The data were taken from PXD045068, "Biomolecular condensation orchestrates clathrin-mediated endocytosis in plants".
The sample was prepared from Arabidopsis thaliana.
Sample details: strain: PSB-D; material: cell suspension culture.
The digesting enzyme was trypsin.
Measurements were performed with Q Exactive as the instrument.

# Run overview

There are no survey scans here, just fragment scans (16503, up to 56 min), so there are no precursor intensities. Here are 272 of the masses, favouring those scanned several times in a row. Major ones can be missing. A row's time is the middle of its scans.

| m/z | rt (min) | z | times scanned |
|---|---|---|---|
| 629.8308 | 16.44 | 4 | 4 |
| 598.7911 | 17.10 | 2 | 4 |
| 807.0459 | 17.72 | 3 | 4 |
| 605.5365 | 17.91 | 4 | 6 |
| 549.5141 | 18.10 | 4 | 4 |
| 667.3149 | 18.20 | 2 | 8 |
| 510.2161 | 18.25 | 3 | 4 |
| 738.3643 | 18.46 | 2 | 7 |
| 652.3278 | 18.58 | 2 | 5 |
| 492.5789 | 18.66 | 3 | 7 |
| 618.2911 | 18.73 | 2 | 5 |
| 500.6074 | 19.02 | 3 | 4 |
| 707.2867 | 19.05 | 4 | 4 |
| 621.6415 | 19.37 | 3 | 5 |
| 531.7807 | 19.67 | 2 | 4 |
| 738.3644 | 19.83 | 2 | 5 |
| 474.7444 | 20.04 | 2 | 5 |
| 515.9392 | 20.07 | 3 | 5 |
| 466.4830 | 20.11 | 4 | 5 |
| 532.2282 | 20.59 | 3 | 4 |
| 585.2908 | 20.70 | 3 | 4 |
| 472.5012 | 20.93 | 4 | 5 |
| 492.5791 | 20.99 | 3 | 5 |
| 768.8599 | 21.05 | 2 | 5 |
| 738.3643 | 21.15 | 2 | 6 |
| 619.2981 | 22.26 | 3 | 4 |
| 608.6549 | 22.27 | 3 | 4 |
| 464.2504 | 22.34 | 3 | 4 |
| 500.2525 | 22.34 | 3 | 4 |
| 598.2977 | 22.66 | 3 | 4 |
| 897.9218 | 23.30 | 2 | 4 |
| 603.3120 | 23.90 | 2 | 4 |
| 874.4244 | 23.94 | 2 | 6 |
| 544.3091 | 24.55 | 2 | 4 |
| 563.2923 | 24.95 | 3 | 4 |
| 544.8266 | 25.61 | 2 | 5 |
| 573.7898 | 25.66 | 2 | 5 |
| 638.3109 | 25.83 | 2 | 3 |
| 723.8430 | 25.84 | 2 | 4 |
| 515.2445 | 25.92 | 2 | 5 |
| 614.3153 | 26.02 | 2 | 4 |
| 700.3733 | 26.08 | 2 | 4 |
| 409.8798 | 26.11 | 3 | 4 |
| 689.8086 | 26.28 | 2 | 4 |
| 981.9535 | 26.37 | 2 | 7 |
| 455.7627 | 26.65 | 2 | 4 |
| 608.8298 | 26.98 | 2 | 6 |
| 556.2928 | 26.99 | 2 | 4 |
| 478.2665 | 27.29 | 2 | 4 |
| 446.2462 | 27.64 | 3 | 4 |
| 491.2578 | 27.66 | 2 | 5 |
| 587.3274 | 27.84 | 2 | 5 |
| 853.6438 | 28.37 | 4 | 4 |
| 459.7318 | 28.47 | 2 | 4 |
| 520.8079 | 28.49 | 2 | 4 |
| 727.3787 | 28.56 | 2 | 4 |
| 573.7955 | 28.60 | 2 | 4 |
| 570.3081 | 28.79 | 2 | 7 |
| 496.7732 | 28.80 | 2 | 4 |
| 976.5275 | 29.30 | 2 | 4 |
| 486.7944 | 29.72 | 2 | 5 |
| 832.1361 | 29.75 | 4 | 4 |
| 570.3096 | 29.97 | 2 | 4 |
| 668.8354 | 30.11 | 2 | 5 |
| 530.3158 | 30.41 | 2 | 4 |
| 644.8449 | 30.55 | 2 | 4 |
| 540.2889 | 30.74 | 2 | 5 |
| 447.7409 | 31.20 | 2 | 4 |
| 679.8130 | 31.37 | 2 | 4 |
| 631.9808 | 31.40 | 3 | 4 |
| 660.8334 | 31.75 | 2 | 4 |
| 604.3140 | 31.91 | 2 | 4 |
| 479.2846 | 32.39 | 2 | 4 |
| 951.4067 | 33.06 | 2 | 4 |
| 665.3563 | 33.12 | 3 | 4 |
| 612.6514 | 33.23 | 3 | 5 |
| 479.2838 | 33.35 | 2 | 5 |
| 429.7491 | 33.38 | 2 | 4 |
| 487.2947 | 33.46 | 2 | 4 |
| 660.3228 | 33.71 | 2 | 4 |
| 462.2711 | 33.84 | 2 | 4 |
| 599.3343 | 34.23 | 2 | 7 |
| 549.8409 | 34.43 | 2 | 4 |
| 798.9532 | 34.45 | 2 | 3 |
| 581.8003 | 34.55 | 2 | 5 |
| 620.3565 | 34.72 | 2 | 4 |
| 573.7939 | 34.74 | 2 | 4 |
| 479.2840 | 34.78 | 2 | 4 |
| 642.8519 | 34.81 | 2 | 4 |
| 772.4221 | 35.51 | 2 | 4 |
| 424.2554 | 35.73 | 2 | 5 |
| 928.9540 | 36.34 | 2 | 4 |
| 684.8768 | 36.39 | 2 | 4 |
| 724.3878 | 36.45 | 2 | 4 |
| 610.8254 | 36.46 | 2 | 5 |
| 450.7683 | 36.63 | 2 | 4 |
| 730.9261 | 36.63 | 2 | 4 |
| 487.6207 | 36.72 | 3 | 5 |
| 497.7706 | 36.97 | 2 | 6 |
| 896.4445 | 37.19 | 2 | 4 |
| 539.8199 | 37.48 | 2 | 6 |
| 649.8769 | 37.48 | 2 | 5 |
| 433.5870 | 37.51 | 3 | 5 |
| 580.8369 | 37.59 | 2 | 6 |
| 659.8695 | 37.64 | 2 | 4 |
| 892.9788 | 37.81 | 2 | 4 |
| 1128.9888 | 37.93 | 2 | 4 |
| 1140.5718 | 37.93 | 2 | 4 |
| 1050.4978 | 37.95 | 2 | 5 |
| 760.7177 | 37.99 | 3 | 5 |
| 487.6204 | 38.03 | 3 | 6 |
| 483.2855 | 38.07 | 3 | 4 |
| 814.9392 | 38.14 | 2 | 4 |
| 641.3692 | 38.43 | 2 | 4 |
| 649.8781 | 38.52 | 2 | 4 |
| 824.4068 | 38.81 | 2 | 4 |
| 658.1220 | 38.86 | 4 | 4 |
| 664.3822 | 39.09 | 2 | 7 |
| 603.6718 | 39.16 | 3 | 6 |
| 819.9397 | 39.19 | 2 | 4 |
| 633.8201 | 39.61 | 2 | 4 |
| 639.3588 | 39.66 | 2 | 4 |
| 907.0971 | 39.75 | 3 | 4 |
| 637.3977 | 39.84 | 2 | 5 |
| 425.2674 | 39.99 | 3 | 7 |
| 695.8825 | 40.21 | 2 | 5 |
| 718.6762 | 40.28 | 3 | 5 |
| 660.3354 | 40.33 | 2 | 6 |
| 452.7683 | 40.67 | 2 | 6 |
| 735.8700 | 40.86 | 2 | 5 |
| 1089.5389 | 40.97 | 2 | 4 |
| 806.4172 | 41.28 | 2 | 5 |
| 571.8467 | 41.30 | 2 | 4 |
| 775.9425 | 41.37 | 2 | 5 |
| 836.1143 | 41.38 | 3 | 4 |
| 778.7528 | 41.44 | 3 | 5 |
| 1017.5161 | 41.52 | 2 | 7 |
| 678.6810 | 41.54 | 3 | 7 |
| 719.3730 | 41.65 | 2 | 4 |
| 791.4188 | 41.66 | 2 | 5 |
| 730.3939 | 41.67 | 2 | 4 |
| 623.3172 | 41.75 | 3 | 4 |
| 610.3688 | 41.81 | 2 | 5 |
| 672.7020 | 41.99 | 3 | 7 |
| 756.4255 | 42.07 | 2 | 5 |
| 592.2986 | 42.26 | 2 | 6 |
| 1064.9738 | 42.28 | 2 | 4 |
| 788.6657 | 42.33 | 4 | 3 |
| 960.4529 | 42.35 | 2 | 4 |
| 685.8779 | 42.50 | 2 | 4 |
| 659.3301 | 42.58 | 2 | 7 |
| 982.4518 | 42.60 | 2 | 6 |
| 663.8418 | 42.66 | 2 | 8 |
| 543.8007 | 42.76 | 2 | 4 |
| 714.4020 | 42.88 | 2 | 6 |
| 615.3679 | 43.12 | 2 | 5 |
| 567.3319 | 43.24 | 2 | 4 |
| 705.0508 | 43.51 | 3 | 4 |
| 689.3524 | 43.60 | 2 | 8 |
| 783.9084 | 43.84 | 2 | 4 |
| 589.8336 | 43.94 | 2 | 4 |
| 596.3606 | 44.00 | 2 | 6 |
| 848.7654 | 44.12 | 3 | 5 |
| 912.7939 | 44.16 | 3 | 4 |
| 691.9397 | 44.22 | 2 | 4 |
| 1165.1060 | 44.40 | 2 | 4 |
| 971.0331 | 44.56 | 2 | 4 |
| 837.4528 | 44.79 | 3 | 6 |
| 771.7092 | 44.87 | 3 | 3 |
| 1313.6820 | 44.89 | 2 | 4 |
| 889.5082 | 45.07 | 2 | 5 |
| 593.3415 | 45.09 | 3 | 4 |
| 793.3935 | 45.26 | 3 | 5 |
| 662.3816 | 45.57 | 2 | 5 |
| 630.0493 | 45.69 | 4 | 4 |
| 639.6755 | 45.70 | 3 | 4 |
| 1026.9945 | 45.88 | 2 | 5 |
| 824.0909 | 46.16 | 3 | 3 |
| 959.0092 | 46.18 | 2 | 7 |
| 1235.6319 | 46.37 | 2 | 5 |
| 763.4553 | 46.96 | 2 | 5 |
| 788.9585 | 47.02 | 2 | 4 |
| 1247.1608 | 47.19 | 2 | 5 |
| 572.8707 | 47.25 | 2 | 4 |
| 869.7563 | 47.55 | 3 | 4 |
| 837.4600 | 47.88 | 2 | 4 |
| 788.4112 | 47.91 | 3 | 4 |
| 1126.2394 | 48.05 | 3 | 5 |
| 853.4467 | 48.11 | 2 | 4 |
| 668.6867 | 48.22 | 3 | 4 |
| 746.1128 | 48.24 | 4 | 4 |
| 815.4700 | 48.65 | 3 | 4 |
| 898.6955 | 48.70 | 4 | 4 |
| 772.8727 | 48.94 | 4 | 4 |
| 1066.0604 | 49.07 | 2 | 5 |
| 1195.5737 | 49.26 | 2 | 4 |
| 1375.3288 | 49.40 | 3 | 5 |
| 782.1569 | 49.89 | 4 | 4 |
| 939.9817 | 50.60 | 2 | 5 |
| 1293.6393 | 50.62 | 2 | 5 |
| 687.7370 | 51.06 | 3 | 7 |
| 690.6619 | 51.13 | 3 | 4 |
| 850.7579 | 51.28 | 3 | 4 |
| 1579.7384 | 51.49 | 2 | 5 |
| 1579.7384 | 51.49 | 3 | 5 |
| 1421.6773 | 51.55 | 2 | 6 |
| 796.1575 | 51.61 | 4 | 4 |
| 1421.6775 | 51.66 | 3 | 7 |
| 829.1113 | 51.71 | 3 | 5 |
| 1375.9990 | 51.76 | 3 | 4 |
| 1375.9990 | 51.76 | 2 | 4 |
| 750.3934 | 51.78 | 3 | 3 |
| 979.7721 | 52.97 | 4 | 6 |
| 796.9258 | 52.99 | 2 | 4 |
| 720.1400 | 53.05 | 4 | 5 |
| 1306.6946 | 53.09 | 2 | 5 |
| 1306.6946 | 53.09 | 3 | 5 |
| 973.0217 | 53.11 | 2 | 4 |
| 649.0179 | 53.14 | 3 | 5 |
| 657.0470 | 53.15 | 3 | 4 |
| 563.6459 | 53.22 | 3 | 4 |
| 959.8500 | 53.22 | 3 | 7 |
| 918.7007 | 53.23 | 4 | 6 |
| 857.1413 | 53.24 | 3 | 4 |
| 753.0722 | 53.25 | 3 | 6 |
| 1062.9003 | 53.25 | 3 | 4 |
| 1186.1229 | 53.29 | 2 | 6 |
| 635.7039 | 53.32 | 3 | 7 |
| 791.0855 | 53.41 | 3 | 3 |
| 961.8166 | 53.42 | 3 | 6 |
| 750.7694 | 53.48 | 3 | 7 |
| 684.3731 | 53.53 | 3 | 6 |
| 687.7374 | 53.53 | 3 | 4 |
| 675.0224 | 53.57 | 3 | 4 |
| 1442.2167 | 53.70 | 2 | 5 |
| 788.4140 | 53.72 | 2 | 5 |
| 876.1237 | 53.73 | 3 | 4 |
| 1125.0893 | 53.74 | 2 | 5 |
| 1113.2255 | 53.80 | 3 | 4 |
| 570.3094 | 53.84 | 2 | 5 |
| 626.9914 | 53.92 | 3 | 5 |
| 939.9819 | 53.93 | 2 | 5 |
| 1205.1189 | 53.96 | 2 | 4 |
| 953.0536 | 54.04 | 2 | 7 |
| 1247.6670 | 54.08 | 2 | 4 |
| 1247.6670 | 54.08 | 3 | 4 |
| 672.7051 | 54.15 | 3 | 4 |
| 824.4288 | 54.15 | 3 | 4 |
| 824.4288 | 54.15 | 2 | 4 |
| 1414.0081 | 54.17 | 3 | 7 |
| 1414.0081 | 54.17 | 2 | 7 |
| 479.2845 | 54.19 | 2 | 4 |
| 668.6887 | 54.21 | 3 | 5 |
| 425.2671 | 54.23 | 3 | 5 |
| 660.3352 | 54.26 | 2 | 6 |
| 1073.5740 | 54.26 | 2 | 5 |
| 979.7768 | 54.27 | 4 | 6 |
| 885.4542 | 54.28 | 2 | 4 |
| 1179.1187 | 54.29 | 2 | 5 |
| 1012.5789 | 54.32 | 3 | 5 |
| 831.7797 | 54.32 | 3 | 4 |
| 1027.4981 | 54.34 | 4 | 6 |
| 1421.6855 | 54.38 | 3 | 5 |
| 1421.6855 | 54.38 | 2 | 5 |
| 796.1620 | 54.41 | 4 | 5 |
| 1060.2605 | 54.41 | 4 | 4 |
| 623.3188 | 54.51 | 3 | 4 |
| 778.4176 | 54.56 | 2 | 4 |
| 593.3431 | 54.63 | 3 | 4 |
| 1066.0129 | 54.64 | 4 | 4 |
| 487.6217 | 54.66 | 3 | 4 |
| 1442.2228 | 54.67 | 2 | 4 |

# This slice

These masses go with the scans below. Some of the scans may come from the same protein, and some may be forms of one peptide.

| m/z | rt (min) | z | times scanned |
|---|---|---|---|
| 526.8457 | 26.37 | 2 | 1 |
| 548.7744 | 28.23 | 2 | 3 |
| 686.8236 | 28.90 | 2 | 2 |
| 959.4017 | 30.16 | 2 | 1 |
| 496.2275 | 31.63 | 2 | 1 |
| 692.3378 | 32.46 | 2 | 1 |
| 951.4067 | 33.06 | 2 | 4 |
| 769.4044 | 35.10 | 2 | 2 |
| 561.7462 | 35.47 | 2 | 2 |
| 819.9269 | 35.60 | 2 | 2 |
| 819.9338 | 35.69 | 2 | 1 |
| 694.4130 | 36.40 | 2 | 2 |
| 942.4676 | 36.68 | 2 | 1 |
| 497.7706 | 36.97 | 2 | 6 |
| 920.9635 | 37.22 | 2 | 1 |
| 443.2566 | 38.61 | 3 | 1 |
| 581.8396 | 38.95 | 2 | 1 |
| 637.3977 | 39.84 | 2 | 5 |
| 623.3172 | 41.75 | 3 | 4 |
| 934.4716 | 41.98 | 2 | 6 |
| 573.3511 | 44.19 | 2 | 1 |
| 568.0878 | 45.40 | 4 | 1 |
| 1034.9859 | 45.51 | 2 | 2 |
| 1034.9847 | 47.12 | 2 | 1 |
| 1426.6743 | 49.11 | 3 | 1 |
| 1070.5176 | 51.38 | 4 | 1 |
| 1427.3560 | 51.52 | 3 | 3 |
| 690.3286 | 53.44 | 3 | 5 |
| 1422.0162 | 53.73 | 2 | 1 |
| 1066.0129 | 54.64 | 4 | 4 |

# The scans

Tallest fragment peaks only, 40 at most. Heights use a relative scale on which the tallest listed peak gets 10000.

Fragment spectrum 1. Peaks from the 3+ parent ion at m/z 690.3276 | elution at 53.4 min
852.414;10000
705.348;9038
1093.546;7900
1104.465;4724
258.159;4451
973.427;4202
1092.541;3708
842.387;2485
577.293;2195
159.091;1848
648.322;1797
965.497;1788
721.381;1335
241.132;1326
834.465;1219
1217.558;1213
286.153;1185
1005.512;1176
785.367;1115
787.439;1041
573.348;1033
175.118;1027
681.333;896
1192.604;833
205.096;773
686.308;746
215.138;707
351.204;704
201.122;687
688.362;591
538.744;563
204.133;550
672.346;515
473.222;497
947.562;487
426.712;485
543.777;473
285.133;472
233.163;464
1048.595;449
Ion assignments:
y(1): 175.118
y(5): 577.293
y(6): 648.322
y(7): 705.348
y(8): 852.414
y(8)++: 426.712
y(9): 965.497
b(7): 785.367
b(8): 842.387
b(9): 973.427
b(10): 1104.465
b(11): 1217.558
int GF: 205.096
imm W: 159.091
Potential peptides:
1. TWHGGFVGMMIFGASEVSR [99%]

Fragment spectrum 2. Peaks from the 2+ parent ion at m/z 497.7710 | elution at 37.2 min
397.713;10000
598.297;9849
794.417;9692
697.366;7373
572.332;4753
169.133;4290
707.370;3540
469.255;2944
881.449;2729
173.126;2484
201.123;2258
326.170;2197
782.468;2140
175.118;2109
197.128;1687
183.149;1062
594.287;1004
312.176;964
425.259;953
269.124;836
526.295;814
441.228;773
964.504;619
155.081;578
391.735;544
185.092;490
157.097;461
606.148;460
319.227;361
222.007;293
Ion assignments:
y(1): 175.118
y(3): 469.255
y(4): 598.297
y(5): 697.366
y(6): 794.417
y(6)++: 397.713
y(7): 881.449
y(7)++: 441.228
b(2): 201.123
a(2): 173.126
int SP-CO: 157.097
int PV-CO: 169.133
int SP: 185.092
int PV: 197.128
int PVE: 326.170
Potential peptides:
1. ISPVEFFR [99%]
Likely co-fragmented peptide: LPLDPGNPLFLHR, 3+, precursor 496.95. Ions: y(2) 312.176, y(3) 425.259, y(4) 572.332, b(7) 707.370, y(6) 782.468

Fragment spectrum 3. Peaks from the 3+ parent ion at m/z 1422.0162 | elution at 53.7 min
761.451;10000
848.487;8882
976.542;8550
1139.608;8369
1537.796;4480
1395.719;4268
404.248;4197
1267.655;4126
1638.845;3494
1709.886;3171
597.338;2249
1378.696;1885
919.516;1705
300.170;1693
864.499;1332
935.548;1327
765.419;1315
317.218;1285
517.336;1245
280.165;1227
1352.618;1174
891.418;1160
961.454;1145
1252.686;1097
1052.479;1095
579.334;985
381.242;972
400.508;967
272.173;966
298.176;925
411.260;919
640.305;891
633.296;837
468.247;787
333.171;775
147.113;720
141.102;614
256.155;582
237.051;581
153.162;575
Ion assignments:
y(1): 147.113
y(3): 317.218
y(4): 404.248
y(5): 517.336
y(7): 761.451
y(8): 848.487
y(9): 919.516
y(10): 976.542
y(11): 1139.608
y(12): 1267.655
y(13): 1395.719
y(15): 1537.796
y(16): 1638.845
y(17): 1709.886
b(2): 300.170
b(5): 597.338
b(7): 765.419
b(8): 864.499
b(9): 935.548
y(13)-NH3: 1378.696
b(5)-H2O: 579.334
a(2): 272.173
int PSL-H2O: 280.165
int PSL: 298.176
int PAVAE: 468.247
Potential peptides:
1. LWPSLPAVAEYTGTYMYEGSGFMATAAQQYGASPFLSGLK picked at isotope +3 [90%]

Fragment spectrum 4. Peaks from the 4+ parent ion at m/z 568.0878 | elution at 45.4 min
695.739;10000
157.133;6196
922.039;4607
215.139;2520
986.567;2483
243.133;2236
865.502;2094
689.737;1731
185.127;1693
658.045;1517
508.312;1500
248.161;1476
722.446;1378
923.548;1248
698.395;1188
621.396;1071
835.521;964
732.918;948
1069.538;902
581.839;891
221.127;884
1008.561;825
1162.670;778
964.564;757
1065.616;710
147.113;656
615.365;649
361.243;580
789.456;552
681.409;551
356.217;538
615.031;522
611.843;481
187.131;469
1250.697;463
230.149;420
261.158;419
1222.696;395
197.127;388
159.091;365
Ion assignments:
y(1): 147.113
y(2): 248.161
y(3): 361.243
y(4): 508.312
y(5): 621.396
y(6): 722.446
y(7): 835.521
y(8): 964.564
y(9): 1065.616
y(10): 1162.670
y(10)++: 581.839
y(14)++: 865.502
y(15)++: 922.039
y(15)+++: 615.031
y(16)++: 986.567
y(16)+++: 658.045
y(17)+++: 695.739
b(2): 185.127
y(2)-H2O: 230.149
a(2): 157.133
int LT-H2O: 197.127
int LT: 215.139
int LE: 243.133
int LF: 261.158
int ILE: 356.217
imm W: 159.091
y(15)+++ M+1: 615.365
Potential peptides:
1. AILELWRPKPTELTLFLTK [99%]

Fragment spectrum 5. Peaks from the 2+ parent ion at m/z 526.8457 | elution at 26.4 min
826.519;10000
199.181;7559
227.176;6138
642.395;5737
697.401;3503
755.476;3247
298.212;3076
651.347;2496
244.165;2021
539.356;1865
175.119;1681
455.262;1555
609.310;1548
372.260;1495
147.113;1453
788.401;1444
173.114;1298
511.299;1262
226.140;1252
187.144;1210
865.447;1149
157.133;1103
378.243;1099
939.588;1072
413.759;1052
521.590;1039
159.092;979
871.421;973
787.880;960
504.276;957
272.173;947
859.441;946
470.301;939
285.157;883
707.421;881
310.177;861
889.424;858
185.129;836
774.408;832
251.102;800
Ion assignments:
y(1): 147.113
y(2): 244.165
y(6): 642.395
y(7): 755.476
y(7)++: 378.243
y(9): 939.588
y(9)++: 470.301
b(2): 185.129
b(3): 298.212
a(2): 157.133
Potential peptides:
1. IALLKAAQPK [80%]
Likely co-fragmented peptide: EQHNNVAHFLESR, 3+, precursor 527.59. Ions: y(1) 175.119, y(4) 504.276, y(5) 651.347, y(6) 788.401, y(7) 859.441

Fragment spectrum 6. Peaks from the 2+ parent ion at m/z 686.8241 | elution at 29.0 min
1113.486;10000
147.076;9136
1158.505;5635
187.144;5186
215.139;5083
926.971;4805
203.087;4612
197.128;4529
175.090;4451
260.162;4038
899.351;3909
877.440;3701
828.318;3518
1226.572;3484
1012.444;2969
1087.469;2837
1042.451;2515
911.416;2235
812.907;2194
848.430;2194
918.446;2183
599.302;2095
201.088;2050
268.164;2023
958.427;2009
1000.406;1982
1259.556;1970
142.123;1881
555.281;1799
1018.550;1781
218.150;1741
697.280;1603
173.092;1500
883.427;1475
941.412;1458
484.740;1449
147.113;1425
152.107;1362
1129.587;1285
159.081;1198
Ion assignments:
y(1): 147.076
y(2): 260.162
y(5): 599.302
y(8): 958.427
y(9): 1087.469
y(10): 1158.505
y(11): 1259.556
b(2): 215.139
b(8): 911.416
b(9): 1042.451
b(10): 1113.486
b(11): 1226.572
y(8)-NH3: 941.412
b(2)-H2O: 197.128
b(3)-H2O: 268.164
a(2): 187.144
int TA: 173.092
int AE: 201.088
Potential peptides:
1. LTAEETEHMALQ [99%]

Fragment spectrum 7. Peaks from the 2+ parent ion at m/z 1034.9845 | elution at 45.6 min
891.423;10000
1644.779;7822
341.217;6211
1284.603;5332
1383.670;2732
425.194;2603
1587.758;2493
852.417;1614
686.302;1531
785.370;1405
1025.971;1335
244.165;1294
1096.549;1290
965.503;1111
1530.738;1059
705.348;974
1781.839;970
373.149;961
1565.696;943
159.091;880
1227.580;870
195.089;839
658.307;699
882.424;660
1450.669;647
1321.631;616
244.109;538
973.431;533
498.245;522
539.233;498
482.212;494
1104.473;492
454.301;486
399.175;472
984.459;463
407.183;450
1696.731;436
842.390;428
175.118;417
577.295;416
Same neutral mass as scan 1, at another charge, but 8 min earlier. The peaks in common include that scan's b(8), b(9), b(10), y(1), y(5), y(7), y(8) and y(9).
Ion assignments:
y(1): 175.118
y(5): 577.295
y(7): 705.348
y(8): 852.417
y(9): 965.503
y(10): 1096.549
y(11): 1227.580
y(12): 1284.603
y(13): 1383.670
y(14): 1530.738
y(15): 1587.758
y(16): 1644.779
y(17): 1781.839
y(17)++: 891.423
y(18)++: 984.459
b(3): 425.194
b(4): 482.212
b(5): 539.233
b(6): 686.302
b(7): 785.370
b(8): 842.390
b(9): 973.431
b(10): 1104.473
y(17)-H2O++: 882.424
b(3)-H2O: 407.183
a(6): 658.307
precursor-H2O++: 1025.971
int HG: 195.089
int HGGF: 399.175
imm W: 159.091
Potential peptides:
1. TWHGGFVGMMIFGASEVSR [99%]

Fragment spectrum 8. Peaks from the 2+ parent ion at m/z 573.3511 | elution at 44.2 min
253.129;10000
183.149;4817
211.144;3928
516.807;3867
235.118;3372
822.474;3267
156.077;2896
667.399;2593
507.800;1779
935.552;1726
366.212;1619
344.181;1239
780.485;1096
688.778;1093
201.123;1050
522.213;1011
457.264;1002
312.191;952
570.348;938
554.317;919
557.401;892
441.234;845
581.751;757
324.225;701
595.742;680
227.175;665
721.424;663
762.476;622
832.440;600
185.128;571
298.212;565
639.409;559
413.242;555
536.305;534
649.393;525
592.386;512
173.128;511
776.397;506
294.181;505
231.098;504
Ion assignments:
y(1): 156.077
y(2): 253.129
y(3): 366.212
y(5): 592.386
y(6): 721.424
y(7): 822.474
y(8): 935.552
y(9)++: 516.807
b(2): 211.144
b(3): 324.225
b(5): 554.317
b(6): 667.399
b(7): 780.485
y(2)-H2O: 235.118
y(9)-H2O++: 507.800
b(5)-H2O: 536.305
b(6)-H2O: 649.393
b(7)-H2O: 762.476
a(2): 183.149
a(6): 639.409
int LL: 227.175
int TE: 231.098
int PLT-H2O: 294.181
int PLT: 312.191
int LTE: 344.181
int PLTE: 441.234
int LTEL: 457.264
Potential peptides:
1. IPLTELLLPH [99%]

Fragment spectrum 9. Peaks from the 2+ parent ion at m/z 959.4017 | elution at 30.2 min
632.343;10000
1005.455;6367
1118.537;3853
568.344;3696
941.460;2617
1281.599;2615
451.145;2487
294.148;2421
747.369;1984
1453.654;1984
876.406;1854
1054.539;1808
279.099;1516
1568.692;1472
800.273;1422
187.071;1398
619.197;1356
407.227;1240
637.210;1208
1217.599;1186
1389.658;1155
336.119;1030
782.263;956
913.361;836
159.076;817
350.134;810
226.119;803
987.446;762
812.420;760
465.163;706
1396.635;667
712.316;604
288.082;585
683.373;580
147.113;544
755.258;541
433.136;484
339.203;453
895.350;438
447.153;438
Ion assignments:
y(1): 147.113
y(2): 294.148
y(3): 407.227
y(5): 632.343
y(6): 747.369
y(7): 876.406
y(8): 1005.455
y(9): 1118.537
y(10): 1281.599
y(11): 1396.635
y(12): 1453.654
y(13): 1568.692
b(2): 187.071
b(3): 350.134
b(4): 465.163
b(6): 637.210
b(7): 800.273
b(8): 913.361
y(5)-CH4SO: 568.344
y(6)-CH4SO: 683.373
y(8)-CH4SO: 941.460
y(8)-H2O: 987.446
y(9)-CH4SO: 1054.539
y(10)-CH4SO: 1217.599
y(12)-CH4SO: 1389.658
b(4)-H2O: 447.153
b(6)-H2O: 619.197
b(7)-H2O: 782.263
b(8)-H2O: 895.350
a(2): 159.076
int PQ: 226.119
int YD: 279.099
int DGD: 288.082
int YDG: 336.119
int PQI: 339.203
int YDGD: 451.145
Potential peptides:
1. GEYDGDYIEEDPQIM[Oxidation]K [99%]

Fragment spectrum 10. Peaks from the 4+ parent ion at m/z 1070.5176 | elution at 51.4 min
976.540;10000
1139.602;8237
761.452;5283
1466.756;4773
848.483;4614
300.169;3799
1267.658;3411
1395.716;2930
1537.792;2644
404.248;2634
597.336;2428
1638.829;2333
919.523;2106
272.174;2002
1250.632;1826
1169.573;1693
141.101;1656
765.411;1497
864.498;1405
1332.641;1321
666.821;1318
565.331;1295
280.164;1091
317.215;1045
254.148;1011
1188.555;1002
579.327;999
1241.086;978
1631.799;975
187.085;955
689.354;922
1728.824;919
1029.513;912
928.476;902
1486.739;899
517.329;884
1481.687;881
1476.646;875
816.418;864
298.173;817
Ion assignments:
y(3): 317.215
y(4): 404.248
y(5): 517.329
y(7): 761.452
y(8): 848.483
y(9): 919.523
y(10): 976.540
y(11): 1139.602
y(12): 1267.658
y(13): 1395.716
y(14): 1466.756
y(15): 1537.792
y(16): 1638.829
y(24)++: 1241.086
b(2): 300.169
b(5): 597.336
b(8): 864.498
b(14): 1486.739
y(12)-NH3: 1250.632
y(13)-H2O++: 689.354
b(5)-H2O: 579.327
b(15)-H2O: 1631.799
a(2): 272.174
int PSL-H2O: 280.164
int PSL: 298.173
int PSLPAV: 565.331
Potential peptides:
1. LWPSLPAVAEYTGTYM[Oxidation]YEGSGFMATAAQQYGASPFLSGLK picked at isotope +2 [70%]
2. LWPSLPAVAEYTGTYMYEGSGFM[Oxidation]ATAAQQYGASPFLSGLK picked at isotope +2 [20%]
Same sequence; the site is what is uncertain.

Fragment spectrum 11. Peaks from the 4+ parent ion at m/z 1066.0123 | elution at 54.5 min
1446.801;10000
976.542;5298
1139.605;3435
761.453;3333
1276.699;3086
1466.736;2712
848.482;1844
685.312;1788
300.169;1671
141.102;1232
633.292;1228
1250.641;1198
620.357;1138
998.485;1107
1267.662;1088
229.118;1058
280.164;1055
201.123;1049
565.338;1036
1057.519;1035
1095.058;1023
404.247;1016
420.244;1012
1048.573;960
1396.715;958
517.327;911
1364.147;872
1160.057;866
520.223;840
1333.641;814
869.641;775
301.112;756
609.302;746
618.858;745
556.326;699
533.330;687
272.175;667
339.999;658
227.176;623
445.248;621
Ion assignments:
y(4): 404.247
y(5): 517.327
y(7): 761.453
y(8): 848.482
y(10): 976.542
y(11): 1139.605
y(12): 1267.662
b(2): 300.169
y(12)-NH3: 1250.641
y(21)-H2O++: 1057.519
a(2): 272.175
int SL: 201.123
Potential peptides:
1. LWPSLPAVAEYTGTYMYEGSGFMATAAQQYGASPFLSGLK [90%]

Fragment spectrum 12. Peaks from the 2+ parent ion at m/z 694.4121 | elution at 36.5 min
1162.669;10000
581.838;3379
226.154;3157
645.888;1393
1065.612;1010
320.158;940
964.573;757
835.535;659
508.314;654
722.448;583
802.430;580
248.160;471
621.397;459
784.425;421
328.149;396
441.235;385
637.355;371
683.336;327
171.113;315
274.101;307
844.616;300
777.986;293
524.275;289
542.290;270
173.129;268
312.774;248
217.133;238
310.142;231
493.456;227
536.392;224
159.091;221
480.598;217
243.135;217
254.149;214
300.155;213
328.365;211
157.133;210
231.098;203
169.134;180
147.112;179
Relative to scan 4, the neutral mass is about 881.51 Da lighter. The peaks in common include that scan's y(4), y(5), y(6), y(7), y(8), y(9), y(10) and y(10)++.
Ion assignments:
y(1): 147.112
y(2): 248.160
y(4): 508.314
y(5): 621.397
y(6): 722.448
y(7): 835.535
y(8): 964.573
y(9): 1065.612
y(10): 1162.669
y(10)++: 581.838
y(11)++: 645.888
b(2): 226.154
int TE: 231.098
int EL: 243.135
int PTE-H2O: 310.142
int PTE: 328.149
int PTEL: 441.235
Potential peptides:
1. PKPTELTLFLTK [99%]

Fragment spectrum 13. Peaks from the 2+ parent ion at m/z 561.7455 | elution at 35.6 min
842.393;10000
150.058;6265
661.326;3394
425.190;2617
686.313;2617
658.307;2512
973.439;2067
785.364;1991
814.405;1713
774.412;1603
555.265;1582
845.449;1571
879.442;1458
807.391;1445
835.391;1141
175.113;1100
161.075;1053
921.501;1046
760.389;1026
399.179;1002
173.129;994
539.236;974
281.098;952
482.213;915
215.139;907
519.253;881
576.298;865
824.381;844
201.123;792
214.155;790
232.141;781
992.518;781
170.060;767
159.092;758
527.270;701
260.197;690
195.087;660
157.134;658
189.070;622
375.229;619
Relative to scan 7, this peptide measures about 946.48 Da lighter. Recurring here: scan 7's b(3), b(4), b(5), b(6), b(7), b(8) and b(9). Shifted by that mass: that scan's y(11) to 281.098 (y(2) here).
Ion assignments:
y(1): 150.058
y(2): 281.098
b(3): 425.190
b(4): 482.213
b(5): 539.236
b(6): 686.313
b(7): 785.364
b(8): 842.393
b(9): 973.439
b(8)-H2O: 824.381
a(6): 658.307
int GM-CO: 161.075
int GM: 189.070
int HG: 195.087
int HGGF: 399.179
imm W: 159.092
Potential peptides:
1. TWHGGFVGMM [99%]

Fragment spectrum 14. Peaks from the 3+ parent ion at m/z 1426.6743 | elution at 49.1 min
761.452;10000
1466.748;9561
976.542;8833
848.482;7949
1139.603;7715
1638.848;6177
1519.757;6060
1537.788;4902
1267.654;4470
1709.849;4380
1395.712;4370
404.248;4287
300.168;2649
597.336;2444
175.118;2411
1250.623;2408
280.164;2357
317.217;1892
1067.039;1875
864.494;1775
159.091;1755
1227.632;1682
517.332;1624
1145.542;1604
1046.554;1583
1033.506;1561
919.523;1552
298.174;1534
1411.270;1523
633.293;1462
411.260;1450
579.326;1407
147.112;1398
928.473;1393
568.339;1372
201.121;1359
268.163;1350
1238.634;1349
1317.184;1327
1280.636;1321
Ion assignments:
y(1): 147.112
y(3): 317.217
y(4): 404.248
y(5): 517.332
y(7): 761.452
y(8): 848.482
y(9): 919.523
y(10): 976.542
y(11): 1139.603
y(12): 1267.654
y(13): 1395.712
y(14): 1466.748
y(15): 1537.788
y(16): 1638.848
b(2): 300.168
b(5): 597.336
b(8): 864.494
b(11): 1227.632
y(12)-NH3: 1250.623
b(5)-H2O: 579.326
b(10)-H2O: 1046.554
int SL: 201.121
int PAV: 268.163
int PSL-H2O: 280.164
int PSL: 298.174
imm W: 159.091
Potential peptides:
1. LWPSLPAVAEYTGTYM[Oxidation]YEGSGFMATAAQQYGASPFLSGLK picked at isotope +1 [60%]
2. LWPSLPAVAEYTGTYMYEGSGFM[Oxidation]ATAAQQYGASPFLSGLK picked at isotope +1 [30%]
Same sequence; the site is what is uncertain.

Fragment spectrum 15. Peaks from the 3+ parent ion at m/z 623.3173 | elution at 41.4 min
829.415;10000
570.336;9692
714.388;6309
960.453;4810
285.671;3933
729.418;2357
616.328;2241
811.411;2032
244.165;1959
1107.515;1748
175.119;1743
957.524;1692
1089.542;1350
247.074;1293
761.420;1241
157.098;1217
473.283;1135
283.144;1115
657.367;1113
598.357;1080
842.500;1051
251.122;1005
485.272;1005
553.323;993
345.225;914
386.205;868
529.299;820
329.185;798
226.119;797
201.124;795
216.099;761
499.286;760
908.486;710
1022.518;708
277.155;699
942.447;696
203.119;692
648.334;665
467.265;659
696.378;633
Ion assignments:
y(1): 175.119
y(3): 345.225
y(4): 473.283
y(5): 570.336
y(5)++: 285.671
y(6): 657.367
y(6)++: 329.185
y(7): 714.388
y(8): 829.415
y(9): 960.453
y(10): 1107.515
b(2): 157.098
b(6): 485.272
b(7): 598.357
b(8): 761.420
b(9): 908.486
y(5)-NH3++: 277.155
y(7)-H2O: 696.378
y(8)-H2O: 811.411
y(9)-H2O: 942.447
b(6)-H2O: 467.265
int LS: 201.124
int SGA: 216.099
int PQ: 226.119
int MD: 247.074
Potential peptides:
1. VGLSGALYFMDGSPQAVR [99%]

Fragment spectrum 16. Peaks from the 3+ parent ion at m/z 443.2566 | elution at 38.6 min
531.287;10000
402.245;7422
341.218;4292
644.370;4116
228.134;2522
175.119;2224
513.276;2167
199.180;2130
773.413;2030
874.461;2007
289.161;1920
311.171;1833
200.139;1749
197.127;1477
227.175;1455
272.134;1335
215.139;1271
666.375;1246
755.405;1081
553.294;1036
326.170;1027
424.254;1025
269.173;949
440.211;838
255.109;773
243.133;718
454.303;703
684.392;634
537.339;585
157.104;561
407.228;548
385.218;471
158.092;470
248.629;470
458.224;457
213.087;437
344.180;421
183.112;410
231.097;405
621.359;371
Ion assignments:
y(1): 175.119
y(2): 289.161
y(3): 402.245
y(4): 531.287
y(5): 644.370
y(6): 773.413
y(7): 874.461
b(2): 227.175
b(3): 341.218
b(4): 454.303
b(6): 684.392
y(1)-NH3: 158.092
y(2)-NH3: 272.134
y(3)-NH3: 385.218
y(4)-H2O: 513.276
y(6)-H2O: 755.405
b(5)-H2O: 537.339
b(6)-H2O: 666.375
a(2): 199.180
int LT-H2O: 197.127
int IN-CO: 200.139
int TE-H2O: 213.087
int LT: 215.139
int IN: 228.134
int TE: 231.097
int EL: 243.133
int LTE-H2O: 326.170
int LTE: 344.180
int NLTE: 458.224
Potential peptides:
1. IINLTELELNR [99%]

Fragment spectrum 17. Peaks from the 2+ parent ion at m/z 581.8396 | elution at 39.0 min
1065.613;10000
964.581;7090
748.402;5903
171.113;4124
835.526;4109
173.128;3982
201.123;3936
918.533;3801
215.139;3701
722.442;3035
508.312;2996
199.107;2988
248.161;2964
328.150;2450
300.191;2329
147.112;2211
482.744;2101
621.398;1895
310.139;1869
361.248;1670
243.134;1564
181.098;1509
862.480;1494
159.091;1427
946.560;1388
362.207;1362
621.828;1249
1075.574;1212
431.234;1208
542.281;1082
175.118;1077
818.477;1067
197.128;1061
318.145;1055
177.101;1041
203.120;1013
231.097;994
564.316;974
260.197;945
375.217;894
Relative to scan 12, this peptide measures about 225.14 Da lighter. The peaks in common include that scan's y(1), y(2), y(4), y(5), y(6), y(7), y(8) and y(9).
Ion assignments:
y(1): 147.112
y(2): 248.161
y(3): 361.248
y(4): 508.312
y(5): 621.398
y(6): 722.442
y(7): 835.526
y(8): 964.581
y(9): 1065.613
b(2): 199.107
b(3): 328.150
b(5): 542.281
y(8)-H2O: 946.560
b(2)-H2O: 181.098
b(3)-H2O: 310.139
a(2): 171.113
int LT-H2O: 197.128
int LT: 215.139
int TE: 231.097
int EL: 243.134
int TLF: 362.207
Potential peptides:
1. PTELTLFLTK [99%]

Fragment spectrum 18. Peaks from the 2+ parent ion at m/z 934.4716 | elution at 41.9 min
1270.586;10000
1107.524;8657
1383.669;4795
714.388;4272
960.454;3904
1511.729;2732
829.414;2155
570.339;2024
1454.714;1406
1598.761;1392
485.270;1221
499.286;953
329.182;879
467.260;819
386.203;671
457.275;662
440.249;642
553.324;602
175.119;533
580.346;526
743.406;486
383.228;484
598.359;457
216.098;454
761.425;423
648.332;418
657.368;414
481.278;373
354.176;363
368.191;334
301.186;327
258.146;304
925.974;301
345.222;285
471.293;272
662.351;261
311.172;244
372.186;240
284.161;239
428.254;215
The same neutral mass as scan 15, at another charge and at about the same time. The peaks in common include scan 15's y(1), y(3), y(5), y(6), y(7), y(8), y(9) and y(10).
Ion assignments:
y(1): 175.119
y(3): 345.222
y(5): 570.339
y(6): 657.368
y(7): 714.388
y(8): 829.414
y(9): 960.454
y(10): 1107.524
y(11): 1270.586
y(12): 1383.669
y(13): 1454.714
y(14): 1511.729
y(15): 1598.761
b(6): 485.270
b(7): 598.359
b(8): 761.425
b(6)-H2O: 467.260
b(7)-H2O: 580.346
b(8)-H2O: 743.406
a(6): 457.275
int SGA: 216.098
int GLS: 258.146
int LSGA: 329.182
Potential peptides:
1. VGLSGALYFMDGSPQAVR [99%]

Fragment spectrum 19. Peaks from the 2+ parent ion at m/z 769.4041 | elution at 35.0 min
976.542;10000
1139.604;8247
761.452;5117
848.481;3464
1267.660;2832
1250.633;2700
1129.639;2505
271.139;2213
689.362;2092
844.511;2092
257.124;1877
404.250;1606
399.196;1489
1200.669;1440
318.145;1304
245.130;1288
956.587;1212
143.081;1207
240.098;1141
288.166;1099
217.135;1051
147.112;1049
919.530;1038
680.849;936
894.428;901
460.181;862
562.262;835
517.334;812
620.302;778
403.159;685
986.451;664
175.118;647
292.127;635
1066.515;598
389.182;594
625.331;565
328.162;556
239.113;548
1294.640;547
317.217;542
Compared with scan 11, this peptide measures about 2723.23 Da lighter. The peaks in common include scan 11's y(4), y(5), y(7), y(8), y(10), y(11) and y(12).
Ion assignments:
y(1): 147.112
y(3): 317.217
y(4): 404.250
y(5): 517.334
y(7): 761.452
y(8): 848.481
y(9): 919.530
y(10): 976.542
y(11): 1139.604
y(12): 1267.660
b(2): 143.081
b(3): 271.139
b(4): 399.196
b(5): 562.262
y(12)-NH3: 1250.633
y(12)-H2O++: 625.331
y(13)-H2O++: 689.362
int QQ: 257.124
int QY: 292.127
int AQQ: 328.162
Potential peptides:
1. AAQQYGASPFLSGLK [99%]

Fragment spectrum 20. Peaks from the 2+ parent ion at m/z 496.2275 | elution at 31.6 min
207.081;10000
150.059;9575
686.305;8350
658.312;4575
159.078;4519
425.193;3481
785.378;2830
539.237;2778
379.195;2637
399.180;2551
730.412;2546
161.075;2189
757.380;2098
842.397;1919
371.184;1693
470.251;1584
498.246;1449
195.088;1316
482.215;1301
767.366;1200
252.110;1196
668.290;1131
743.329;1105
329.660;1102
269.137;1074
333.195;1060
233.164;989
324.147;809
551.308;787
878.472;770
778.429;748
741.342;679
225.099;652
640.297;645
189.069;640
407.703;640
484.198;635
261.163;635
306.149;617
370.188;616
Compared with scan 13, this peptide measures about 131.04 Da lighter. The peaks in common include scan 13's b(3), b(4), b(5), b(6), b(7), b(8) and y(1).
Ion assignments:
y(1): 150.059
y(2): 207.081
y(3): 306.149
b(3): 425.193
b(4): 482.215
b(5): 539.237
b(6): 686.305
b(7): 785.378
b(8): 842.397
y(2)-H2O: 189.069
b(6)-H2O: 668.290
b(7)-H2O: 767.366
a(6): 658.312
a(7): 757.380
int HG: 195.088
int HGG: 252.110
int WH: 324.147
int HGGF: 399.180
Potential peptides:
1. TWHGGFVGM [99%]

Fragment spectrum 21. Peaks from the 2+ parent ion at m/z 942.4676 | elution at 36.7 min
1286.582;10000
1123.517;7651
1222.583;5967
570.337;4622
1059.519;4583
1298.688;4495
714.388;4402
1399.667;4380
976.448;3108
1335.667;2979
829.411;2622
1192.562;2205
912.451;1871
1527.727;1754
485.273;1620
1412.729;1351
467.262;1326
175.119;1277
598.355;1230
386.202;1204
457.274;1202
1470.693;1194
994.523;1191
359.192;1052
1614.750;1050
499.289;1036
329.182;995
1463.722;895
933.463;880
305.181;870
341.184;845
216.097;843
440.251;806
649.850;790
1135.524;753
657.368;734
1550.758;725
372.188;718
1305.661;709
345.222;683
Against scan 15, the neutral mass is about 15.99 Da heavier. Recurring here: scan 15's b(6), b(7), y(1), y(3), y(5), y(6), y(7) and y(8). Moved by the same mass: that scan's y(9) to 976.448, y(10) to 1123.517.
Ion assignments:
y(1): 175.119
y(3): 345.222
y(5): 570.337
y(6): 657.368
y(7): 714.388
y(8): 829.411
y(9): 976.448
y(10): 1123.517
y(11): 1286.582
y(12): 1399.667
y(13): 1470.693
y(14): 1527.727
y(15): 1614.750
b(6): 485.273
b(7): 598.355
y(9)-CH4SO: 912.451
y(10)-CH4SO: 1059.519
y(11)-CH4SO: 1222.583
y(12)-CH4SO: 1335.667
y(14)-CH4SO: 1463.722
y(15)-CH4SO: 1550.758
b(6)-H2O: 467.262
a(6): 457.274
precursor-H2O++: 933.463
int SGA: 216.097
int LSGA: 329.182
Potential peptides:
1. VGLSGALYFM[Oxidation]DGSPQAVR [99%]

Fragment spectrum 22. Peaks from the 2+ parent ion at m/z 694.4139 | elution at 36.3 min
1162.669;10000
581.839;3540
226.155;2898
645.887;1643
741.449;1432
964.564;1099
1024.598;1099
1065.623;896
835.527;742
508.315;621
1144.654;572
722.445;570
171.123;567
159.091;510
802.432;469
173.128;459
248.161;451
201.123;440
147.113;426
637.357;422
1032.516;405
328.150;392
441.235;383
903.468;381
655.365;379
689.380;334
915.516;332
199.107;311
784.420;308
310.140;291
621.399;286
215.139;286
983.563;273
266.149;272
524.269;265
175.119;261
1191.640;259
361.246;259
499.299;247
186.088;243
Same precursor as scan 12 and at about the same time. The peaks in common include scan 12's y(5), y(6), y(7), y(8), y(9), y(10), y(10)++ and y(11)++.
Ion assignments:
y(1): 147.113
y(2): 248.161
y(3): 361.246
y(4): 508.315
y(5): 621.399
y(6): 722.445
y(7): 835.527
y(8): 964.564
y(9): 1065.623
y(10): 1162.669
y(10)++: 581.839
y(11)++: 645.887
b(2): 226.155
y(10)-H2O: 1144.654
int PT: 199.107
int LT: 215.139
int PTE-H2O: 310.140
int PTE: 328.150
int PTEL: 441.235
int PTELTL: 655.365
Potential peptides:
1. PKPTELTLFLTK [99%]

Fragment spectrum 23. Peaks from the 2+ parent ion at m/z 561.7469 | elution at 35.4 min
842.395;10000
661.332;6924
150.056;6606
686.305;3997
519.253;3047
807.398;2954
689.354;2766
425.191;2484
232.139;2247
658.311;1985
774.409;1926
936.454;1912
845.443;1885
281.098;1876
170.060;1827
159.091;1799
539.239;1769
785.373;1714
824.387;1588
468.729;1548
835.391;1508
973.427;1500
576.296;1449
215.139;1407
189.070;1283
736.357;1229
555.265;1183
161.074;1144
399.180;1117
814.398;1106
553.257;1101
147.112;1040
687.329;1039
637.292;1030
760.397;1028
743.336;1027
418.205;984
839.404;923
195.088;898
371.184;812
The same precursor as scan 13 and at about the same time. Shared peaks include scan 13's b(3), b(5), b(6), b(7), b(8), b(9), y(1) and y(2).
Ion assignments:
y(1): 150.056
y(2): 281.098
b(3): 425.191
b(5): 539.239
b(6): 686.305
b(7): 785.373
b(8): 842.395
b(9): 973.427
b(8)-H2O: 824.387
a(6): 658.311
a(8): 814.398
int HGGF: 399.180
imm W: 159.091
Potential peptides:
1. TWHGGFVGMM [99%]

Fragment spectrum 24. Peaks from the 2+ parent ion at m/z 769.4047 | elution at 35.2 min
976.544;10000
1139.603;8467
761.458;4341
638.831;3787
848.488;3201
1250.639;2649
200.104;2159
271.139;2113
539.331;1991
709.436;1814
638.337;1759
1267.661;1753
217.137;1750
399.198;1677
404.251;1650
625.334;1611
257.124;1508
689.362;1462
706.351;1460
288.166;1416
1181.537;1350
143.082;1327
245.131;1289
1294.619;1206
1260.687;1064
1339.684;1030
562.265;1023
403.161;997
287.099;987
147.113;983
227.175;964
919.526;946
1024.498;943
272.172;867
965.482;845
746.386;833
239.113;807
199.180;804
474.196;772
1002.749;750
Same precursor as scan 19 and at about the same time. The peaks in common include that scan's y(1), y(4), y(7), y(8), y(9), y(10), y(11) and y(12).
Ion assignments:
y(1): 147.113
y(4): 404.251
y(7): 761.458
y(8): 848.488
y(9): 919.526
y(10): 976.544
y(11): 1139.603
y(12): 1267.661
b(2): 143.082
b(3): 271.139
b(4): 399.198
b(5): 562.265
y(12)-NH3: 1250.639
y(12)-H2O++: 625.334
y(13)-H2O++: 689.362
int AQ: 200.104
int QQ: 257.124
Potential peptides:
1. AAQQYGASPFLSGLK [99%]

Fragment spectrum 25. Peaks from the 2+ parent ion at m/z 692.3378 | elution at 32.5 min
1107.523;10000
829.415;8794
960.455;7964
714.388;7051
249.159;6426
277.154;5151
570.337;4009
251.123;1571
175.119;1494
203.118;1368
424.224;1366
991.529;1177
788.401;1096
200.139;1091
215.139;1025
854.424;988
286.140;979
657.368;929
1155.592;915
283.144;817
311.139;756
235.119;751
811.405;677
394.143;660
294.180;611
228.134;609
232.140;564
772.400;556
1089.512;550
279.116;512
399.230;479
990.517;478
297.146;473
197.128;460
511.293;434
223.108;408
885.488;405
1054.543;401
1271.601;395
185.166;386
Relative to scan 18, this peptide measures about 484.27 Da lighter. Recurring here: that scan's y(1), y(5), y(6), y(7), y(8), y(9) and y(10). Moved by the same mass: scan 18's b(8) to 277.154 (b(2) here).
Ion assignments:
y(1): 175.119
y(5): 570.337
y(6): 657.368
y(7): 714.388
y(8): 829.415
y(9): 960.455
y(10): 1107.523
b(2): 277.154
b(3): 424.224
y(8)-H2O: 811.405
y(10)-H2O: 1089.512
a(2): 249.159
int FM-CO: 251.123
int FM: 279.116
int YF-CO: 283.144
int YF: 311.139
int FMD: 394.143
Potential peptides:
1. LYFMDGSPQAVR [99%]

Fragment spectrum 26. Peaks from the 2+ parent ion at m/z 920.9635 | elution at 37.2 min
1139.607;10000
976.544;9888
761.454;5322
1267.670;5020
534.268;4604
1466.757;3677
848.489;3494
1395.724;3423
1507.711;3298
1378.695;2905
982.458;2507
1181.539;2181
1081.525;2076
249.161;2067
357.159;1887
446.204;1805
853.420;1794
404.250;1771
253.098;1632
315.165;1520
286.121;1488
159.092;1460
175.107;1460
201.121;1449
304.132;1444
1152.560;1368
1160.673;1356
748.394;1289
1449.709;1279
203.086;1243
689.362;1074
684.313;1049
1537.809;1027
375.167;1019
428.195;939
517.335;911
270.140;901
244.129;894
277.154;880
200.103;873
Against scan 24, this peptide measures about 303.12 Da heavier. The peaks in common include that scan's y(4), y(7), y(8), y(10), y(11) and y(12). Moved by the same mass: that scan's b(2) to 446.204 (b(5) here).
Ion assignments:
y(4): 404.250
y(5): 517.335
y(7): 761.454
y(8): 848.489
y(10): 976.544
y(11): 1139.607
y(12): 1267.670
y(13): 1395.724
y(14): 1466.757
y(15): 1537.809
b(2): 203.086
b(3): 304.132
b(4): 375.167
b(5): 446.204
y(13)-NH3: 1378.695
y(13)-H2O++: 689.362
b(3)-H2O: 286.121
b(4)-H2O: 357.159
b(5)-H2O: 428.195
b(7)-H2O: 684.313
b(15)-NH3: 1507.711
int AQ: 200.103
int LS: 201.121
int ATA: 244.129
int ATAA: 315.165
Potential peptides:
1. MATAAQQYGASPFLSGLK [99%]

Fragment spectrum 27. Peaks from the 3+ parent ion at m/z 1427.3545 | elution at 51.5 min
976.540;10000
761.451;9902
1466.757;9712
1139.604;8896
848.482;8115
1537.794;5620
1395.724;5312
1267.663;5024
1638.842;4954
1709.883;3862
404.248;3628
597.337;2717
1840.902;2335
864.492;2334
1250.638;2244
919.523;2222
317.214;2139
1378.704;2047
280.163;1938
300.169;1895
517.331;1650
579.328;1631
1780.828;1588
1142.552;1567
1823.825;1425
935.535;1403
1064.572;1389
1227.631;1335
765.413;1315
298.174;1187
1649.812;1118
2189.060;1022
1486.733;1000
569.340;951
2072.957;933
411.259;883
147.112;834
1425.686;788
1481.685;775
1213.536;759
Ion assignments:
y(1): 147.112
y(3): 317.214
y(4): 404.248
y(5): 517.331
y(7): 761.451
y(8): 848.482
y(9): 919.523
y(10): 976.540
y(11): 1139.604
y(12): 1267.663
y(13): 1395.724
y(14): 1466.757
y(15): 1537.794
y(16): 1638.842
y(17): 1709.883
y(18): 1840.902
y(22): 2189.060
b(2): 300.169
b(5): 597.337
b(8): 864.492
b(9): 935.535
b(10): 1064.572
b(11): 1227.631
b(15): 1649.812
y(12)-NH3: 1250.638
y(13)-NH3: 1378.704
b(5)-H2O: 579.328
a(5): 569.340
int PSL-H2O: 280.163
int PSL: 298.174
Potential peptides:
1. LWPSLPAVAEYTGTYM[Oxidation]YEGSGFMATAAQQYGASPFLSGLK picked at isotope +3 [90%]
2. LWPSLPAVAEYTGTYMYEGSGFM[Oxidation]ATAAQQYGASPFLSGLK picked at isotope +3 [10%]
Same sequence; the site is what is uncertain.

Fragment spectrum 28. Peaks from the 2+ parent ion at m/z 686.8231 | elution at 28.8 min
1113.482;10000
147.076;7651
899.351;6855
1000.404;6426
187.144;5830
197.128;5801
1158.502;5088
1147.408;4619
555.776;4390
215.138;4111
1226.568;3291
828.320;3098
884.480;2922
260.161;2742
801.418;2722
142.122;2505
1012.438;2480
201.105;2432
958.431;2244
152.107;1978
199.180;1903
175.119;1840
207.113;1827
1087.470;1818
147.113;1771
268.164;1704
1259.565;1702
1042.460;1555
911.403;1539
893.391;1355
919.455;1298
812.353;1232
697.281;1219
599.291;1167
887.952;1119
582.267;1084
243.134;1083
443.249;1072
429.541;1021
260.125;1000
Same precursor as scan 6 and at about the same time. Recurring here: scan 6's b(11), y(1), y(2), y(5), y(8), y(9), y(10) and y(11).
Ion assignments:
y(1): 147.076
y(2): 260.161
y(5): 599.291
y(8): 958.431
y(9): 1087.470
y(10): 1158.502
y(11): 1259.565
b(2): 215.138
b(8): 911.403
b(9): 1042.460
b(10): 1113.482
b(11): 1226.568
y(2)-NH3: 243.134
y(5)-NH3: 582.267
y(7)-NH3: 812.353
b(2)-H2O: 197.128
b(3)-H2O: 268.164
b(8)-H2O: 893.391
a(2): 187.144
Potential peptides:
1. LTAEETEHMALQ [99%]

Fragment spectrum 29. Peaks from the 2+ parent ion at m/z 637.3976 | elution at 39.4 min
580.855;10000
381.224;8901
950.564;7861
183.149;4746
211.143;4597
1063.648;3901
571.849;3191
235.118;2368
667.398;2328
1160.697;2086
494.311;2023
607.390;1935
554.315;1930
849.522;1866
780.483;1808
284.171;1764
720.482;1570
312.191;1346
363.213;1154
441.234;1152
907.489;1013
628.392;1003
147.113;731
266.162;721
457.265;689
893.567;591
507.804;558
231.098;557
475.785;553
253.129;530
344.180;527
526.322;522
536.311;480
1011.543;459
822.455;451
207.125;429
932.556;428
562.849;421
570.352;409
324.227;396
Compared with scan 8, the neutral mass is about 128.09 Da heavier. Shared peaks include that scan's b(2), b(3), b(5), b(6) and b(7). Moved by the same mass: scan 8's y(1) to 284.171 (y(2) here), y(2) to 381.224 (y(3) here), y(3) to 494.311 (y(4) here), y(5) to 720.482 (y(6) here), y(6) to 849.522 (y(7) here).
Ion assignments:
y(1): 147.113
y(2): 284.171
y(3): 381.224
y(4): 494.311
y(5): 607.390
y(6): 720.482
y(7): 849.522
y(8): 950.564
y(8)++: 475.785
y(9): 1063.648
y(10): 1160.697
y(10)++: 580.855
b(2): 211.143
b(3): 324.227
b(5): 554.315
b(6): 667.398
b(7): 780.483
b(8): 893.567
y(2)-H2O: 266.162
y(3)-H2O: 363.213
y(8)-H2O: 932.556
y(10)-H2O++: 571.849
b(5)-H2O: 536.311
a(2): 183.149
a(5): 526.322
precursor-H2O++: 628.392
int PH-CO: 207.125
int TE: 231.098
int PH: 235.118
int PLT: 312.191
int LTE: 344.180
int PLTE: 441.234
int LTEL: 457.265
Potential peptides:
1. IPLTELLLPHK [99%]

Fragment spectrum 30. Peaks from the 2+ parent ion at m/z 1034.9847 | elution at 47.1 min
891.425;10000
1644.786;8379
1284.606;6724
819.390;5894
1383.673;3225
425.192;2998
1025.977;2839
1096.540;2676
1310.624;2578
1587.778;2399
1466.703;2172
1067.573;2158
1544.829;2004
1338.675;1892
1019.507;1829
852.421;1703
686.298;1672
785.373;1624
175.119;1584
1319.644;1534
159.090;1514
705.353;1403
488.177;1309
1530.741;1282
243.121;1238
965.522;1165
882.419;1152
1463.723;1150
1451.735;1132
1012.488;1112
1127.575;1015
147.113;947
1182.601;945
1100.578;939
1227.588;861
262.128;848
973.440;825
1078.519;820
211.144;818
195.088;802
The same precursor as scan 7, but 2 min later. Recurring here: scan 7's y(10), y(11), y(12), y(13), y(14), y(15), y(16) and y(17)++.
Ion assignments:
y(1): 175.119
y(7): 705.353
y(8): 852.421
y(10): 1096.540
y(11): 1227.588
y(12): 1284.606
y(13): 1383.673
y(14): 1530.741
y(15): 1587.778
y(16): 1644.786
y(17)++: 891.425
b(3): 425.192
b(6): 686.298
b(7): 785.373
b(9): 973.440
y(17)-H2O++: 882.419
precursor-H2O++: 1025.977
int HG: 195.088
imm W: 159.090
Potential peptides:
1. TWHGGFVGMMIFGASEVSR [99%]

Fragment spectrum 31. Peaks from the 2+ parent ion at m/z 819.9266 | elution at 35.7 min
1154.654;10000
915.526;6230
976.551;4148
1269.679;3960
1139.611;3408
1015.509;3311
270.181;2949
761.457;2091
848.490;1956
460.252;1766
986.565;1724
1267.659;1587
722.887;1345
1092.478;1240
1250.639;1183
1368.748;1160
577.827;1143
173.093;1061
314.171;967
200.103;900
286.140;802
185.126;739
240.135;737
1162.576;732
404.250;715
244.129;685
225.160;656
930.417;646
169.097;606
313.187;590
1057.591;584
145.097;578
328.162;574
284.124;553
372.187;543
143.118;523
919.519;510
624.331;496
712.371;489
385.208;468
Relative to scan 24, the neutral mass is about 101.04 Da heavier. The peaks in common include scan 24's y(4), y(7), y(8), y(9), y(10), y(11) and y(12). Shifted by that mass: scan 24's b(2) to 244.129 (b(3) here), b(3) to 372.187 (b(4) here).
Ion assignments:
y(4): 404.250
y(7): 761.457
y(8): 848.490
y(9): 919.519
y(10): 976.551
y(11): 1139.611
y(12): 1267.659
b(2): 173.093
b(3): 244.129
b(4): 372.187
y(12)-NH3: 1250.639
a(2): 145.097
int AQQ: 328.162
Potential peptides:
1. TAAQQYGASPFLSGLK [99%]

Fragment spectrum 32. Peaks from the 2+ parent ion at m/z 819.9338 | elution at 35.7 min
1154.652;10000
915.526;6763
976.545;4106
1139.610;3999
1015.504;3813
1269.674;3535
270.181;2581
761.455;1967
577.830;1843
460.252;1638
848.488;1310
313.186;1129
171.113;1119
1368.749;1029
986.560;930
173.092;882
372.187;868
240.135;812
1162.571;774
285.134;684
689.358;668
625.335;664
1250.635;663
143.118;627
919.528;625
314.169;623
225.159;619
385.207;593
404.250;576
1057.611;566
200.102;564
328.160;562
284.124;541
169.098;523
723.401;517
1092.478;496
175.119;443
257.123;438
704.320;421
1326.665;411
The same precursor as scan 31 and at about the same time. Recurring here: scan 31's b(2), b(4), y(4), y(7), y(8), y(9), y(10) and y(11).
Ion assignments:
y(4): 404.250
y(7): 761.455
y(8): 848.488
y(9): 919.528
y(10): 976.545
y(11): 1139.610
b(2): 173.092
b(4): 372.187
y(12)-NH3: 1250.635
y(12)-H2O++: 625.335
y(13)-H2O++: 689.358
int AQQ: 328.160
Potential peptides:
1. TAAQQYGASPFLSGLK [90%]

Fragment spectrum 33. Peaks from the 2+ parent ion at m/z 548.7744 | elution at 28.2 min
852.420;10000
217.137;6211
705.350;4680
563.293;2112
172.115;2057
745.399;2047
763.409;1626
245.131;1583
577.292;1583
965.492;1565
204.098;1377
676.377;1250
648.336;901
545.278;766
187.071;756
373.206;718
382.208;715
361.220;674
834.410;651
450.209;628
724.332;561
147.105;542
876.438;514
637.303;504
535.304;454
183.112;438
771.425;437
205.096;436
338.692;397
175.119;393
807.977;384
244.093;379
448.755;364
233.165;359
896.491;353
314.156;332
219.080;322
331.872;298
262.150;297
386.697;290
Compared with scan 7, the neutral mass is about 972.42 Da lighter. Shared peaks include scan 7's y(1), y(5), y(7), y(8) and y(9).
Ion assignments:
y(1): 175.119
y(2): 262.150
y(3): 361.220
y(5): 577.292
y(6): 648.336
y(7): 705.350
y(8): 852.420
y(9): 965.492
b(2): 245.131
y(8)-H2O: 834.410
a(2): 217.137
int FG: 205.096
Potential peptides:
1. MIFGASEVSR [99%]

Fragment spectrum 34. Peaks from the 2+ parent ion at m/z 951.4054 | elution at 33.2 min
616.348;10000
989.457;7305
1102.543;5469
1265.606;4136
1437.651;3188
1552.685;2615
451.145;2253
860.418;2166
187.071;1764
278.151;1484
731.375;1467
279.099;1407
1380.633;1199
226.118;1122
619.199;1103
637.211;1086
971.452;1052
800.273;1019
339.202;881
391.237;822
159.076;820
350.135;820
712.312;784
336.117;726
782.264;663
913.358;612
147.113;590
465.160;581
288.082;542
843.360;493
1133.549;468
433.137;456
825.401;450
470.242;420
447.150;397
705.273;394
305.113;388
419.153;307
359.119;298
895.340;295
Compared with scan 9, this peptide measures about 15.99 Da lighter. Shared peaks include scan 9's b(2), b(3), b(4), b(6), b(7), b(8) and y(1). Shifted by that mass: that scan's y(2) to 278.151, y(3) to 391.237, y(5) to 616.348, y(6) to 731.375, y(7) to 860.418.
Ion assignments:
y(1): 147.113
y(2): 278.151
y(3): 391.237
y(5): 616.348
y(6): 731.375
y(7): 860.418
y(8): 989.457
y(9): 1102.543
y(10): 1265.606
y(11): 1380.633
y(12): 1437.651
y(13): 1552.685
b(2): 187.071
b(3): 350.135
b(4): 465.160
b(6): 637.211
b(7): 800.273
b(8): 913.358
y(8)-H2O: 971.452
b(4)-H2O: 447.150
b(6)-H2O: 619.199
b(7)-H2O: 782.264
b(8)-H2O: 895.340
a(2): 159.076
int PQ: 226.118
int YD: 279.099
int DGD: 288.082
int YDG: 336.117
int PQI: 339.202
int YDGD: 451.145
int PQIM: 470.242
Potential peptides:
1. GEYDGDYIEEDPQIMK [99%]

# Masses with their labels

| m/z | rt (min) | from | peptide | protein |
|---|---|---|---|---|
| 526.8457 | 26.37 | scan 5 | IALLKAAQPK (uncertain) | TPLATE, if the peptide is right |
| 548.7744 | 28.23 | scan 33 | MIFGASEVSR | TPLATE |
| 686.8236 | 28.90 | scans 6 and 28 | LTAEETEHMALQ | TPLATE |
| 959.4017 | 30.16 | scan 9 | GEYDGDYIEEDPQIM[Oxidation]K | TPLATE |
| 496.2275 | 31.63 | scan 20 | TWHGGFVGM | TPLATE |
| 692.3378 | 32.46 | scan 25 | LYFMDGSPQAVR | TPLATE |
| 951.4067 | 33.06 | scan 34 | GEYDGDYIEEDPQIMK | TPLATE |
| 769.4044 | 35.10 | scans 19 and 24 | AAQQYGASPFLSGLK | TPLATE |
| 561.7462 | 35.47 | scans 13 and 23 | TWHGGFVGMM | TPLATE |
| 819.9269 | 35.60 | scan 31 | TAAQQYGASPFLSGLK | TPLATE |
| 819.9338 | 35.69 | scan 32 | TAAQQYGASPFLSGLK | TPLATE |
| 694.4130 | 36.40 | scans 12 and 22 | PKPTELTLFLTK | TPLATE |
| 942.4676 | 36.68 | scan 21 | VGLSGALYFM[Oxidation]DGSPQAVR | TPLATE |
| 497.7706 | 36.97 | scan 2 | ISPVEFFR | TPLATE |
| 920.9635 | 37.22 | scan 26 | MATAAQQYGASPFLSGLK | TPLATE |
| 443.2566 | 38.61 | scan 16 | IINLTELELNR | TPLATE |
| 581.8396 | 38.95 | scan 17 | PTELTLFLTK | TPLATE |
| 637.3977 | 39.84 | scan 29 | IPLTELLLPHK | TPLATE |
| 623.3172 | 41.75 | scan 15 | VGLSGALYFMDGSPQAVR | TPLATE |
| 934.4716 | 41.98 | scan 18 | VGLSGALYFMDGSPQAVR | TPLATE |
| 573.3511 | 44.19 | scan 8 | IPLTELLLPH | TPLATE |
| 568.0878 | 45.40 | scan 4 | AILELWRPKPTELTLFLTK | TPLATE |
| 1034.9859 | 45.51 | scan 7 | TWHGGFVGMMIFGASEVSR | TPLATE |
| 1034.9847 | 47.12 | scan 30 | TWHGGFVGMMIFGASEVSR | TPLATE |
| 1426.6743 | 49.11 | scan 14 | LWPSLPAVAEYTGTYM[Oxidation]YEGSGFMATAAQQYGASPFLSGLK picked at isotope +1 (site uncertain) | TPLATE |
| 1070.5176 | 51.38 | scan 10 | LWPSLPAVAEYTGTYM[Oxidation]YEGSGFMATAAQQYGASPFLSGLK picked at isotope +2 (site uncertain) | TPLATE |
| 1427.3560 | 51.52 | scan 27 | LWPSLPAVAEYTGTYM[Oxidation]YEGSGFMATAAQQYGASPFLSGLK picked at isotope +3 (site uncertain) | TPLATE |
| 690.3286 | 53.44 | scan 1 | TWHGGFVGMMIFGASEVSR | TPLATE |
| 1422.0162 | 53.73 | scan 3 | LWPSLPAVAEYTGTYMYEGSGFMATAAQQYGASPFLSGLK picked at isotope +3 | TPLATE |
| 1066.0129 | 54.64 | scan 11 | LWPSLPAVAEYTGTYMYEGSGFMATAAQQYGASPFLSGLK | TPLATE |

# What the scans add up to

- Scans 1, 2, 3, 4, 6, 7, 8, 9, 10, 11, 12, 13, 14, 15, 16, 17, 18, 19, 20, 21, 22, 23, 24, 25, 26, 27, 28, 29, 30, 31, 32, 33 and 34: 19 peptides of Protein TPLATE (TPLATE, F4J8D3). These scans cover residues 738-756, 800-810, 815-832, 873-888, 910-968, 997-1015 and 1145-1156 of its 1176 residues. Scan 5 may belong here too.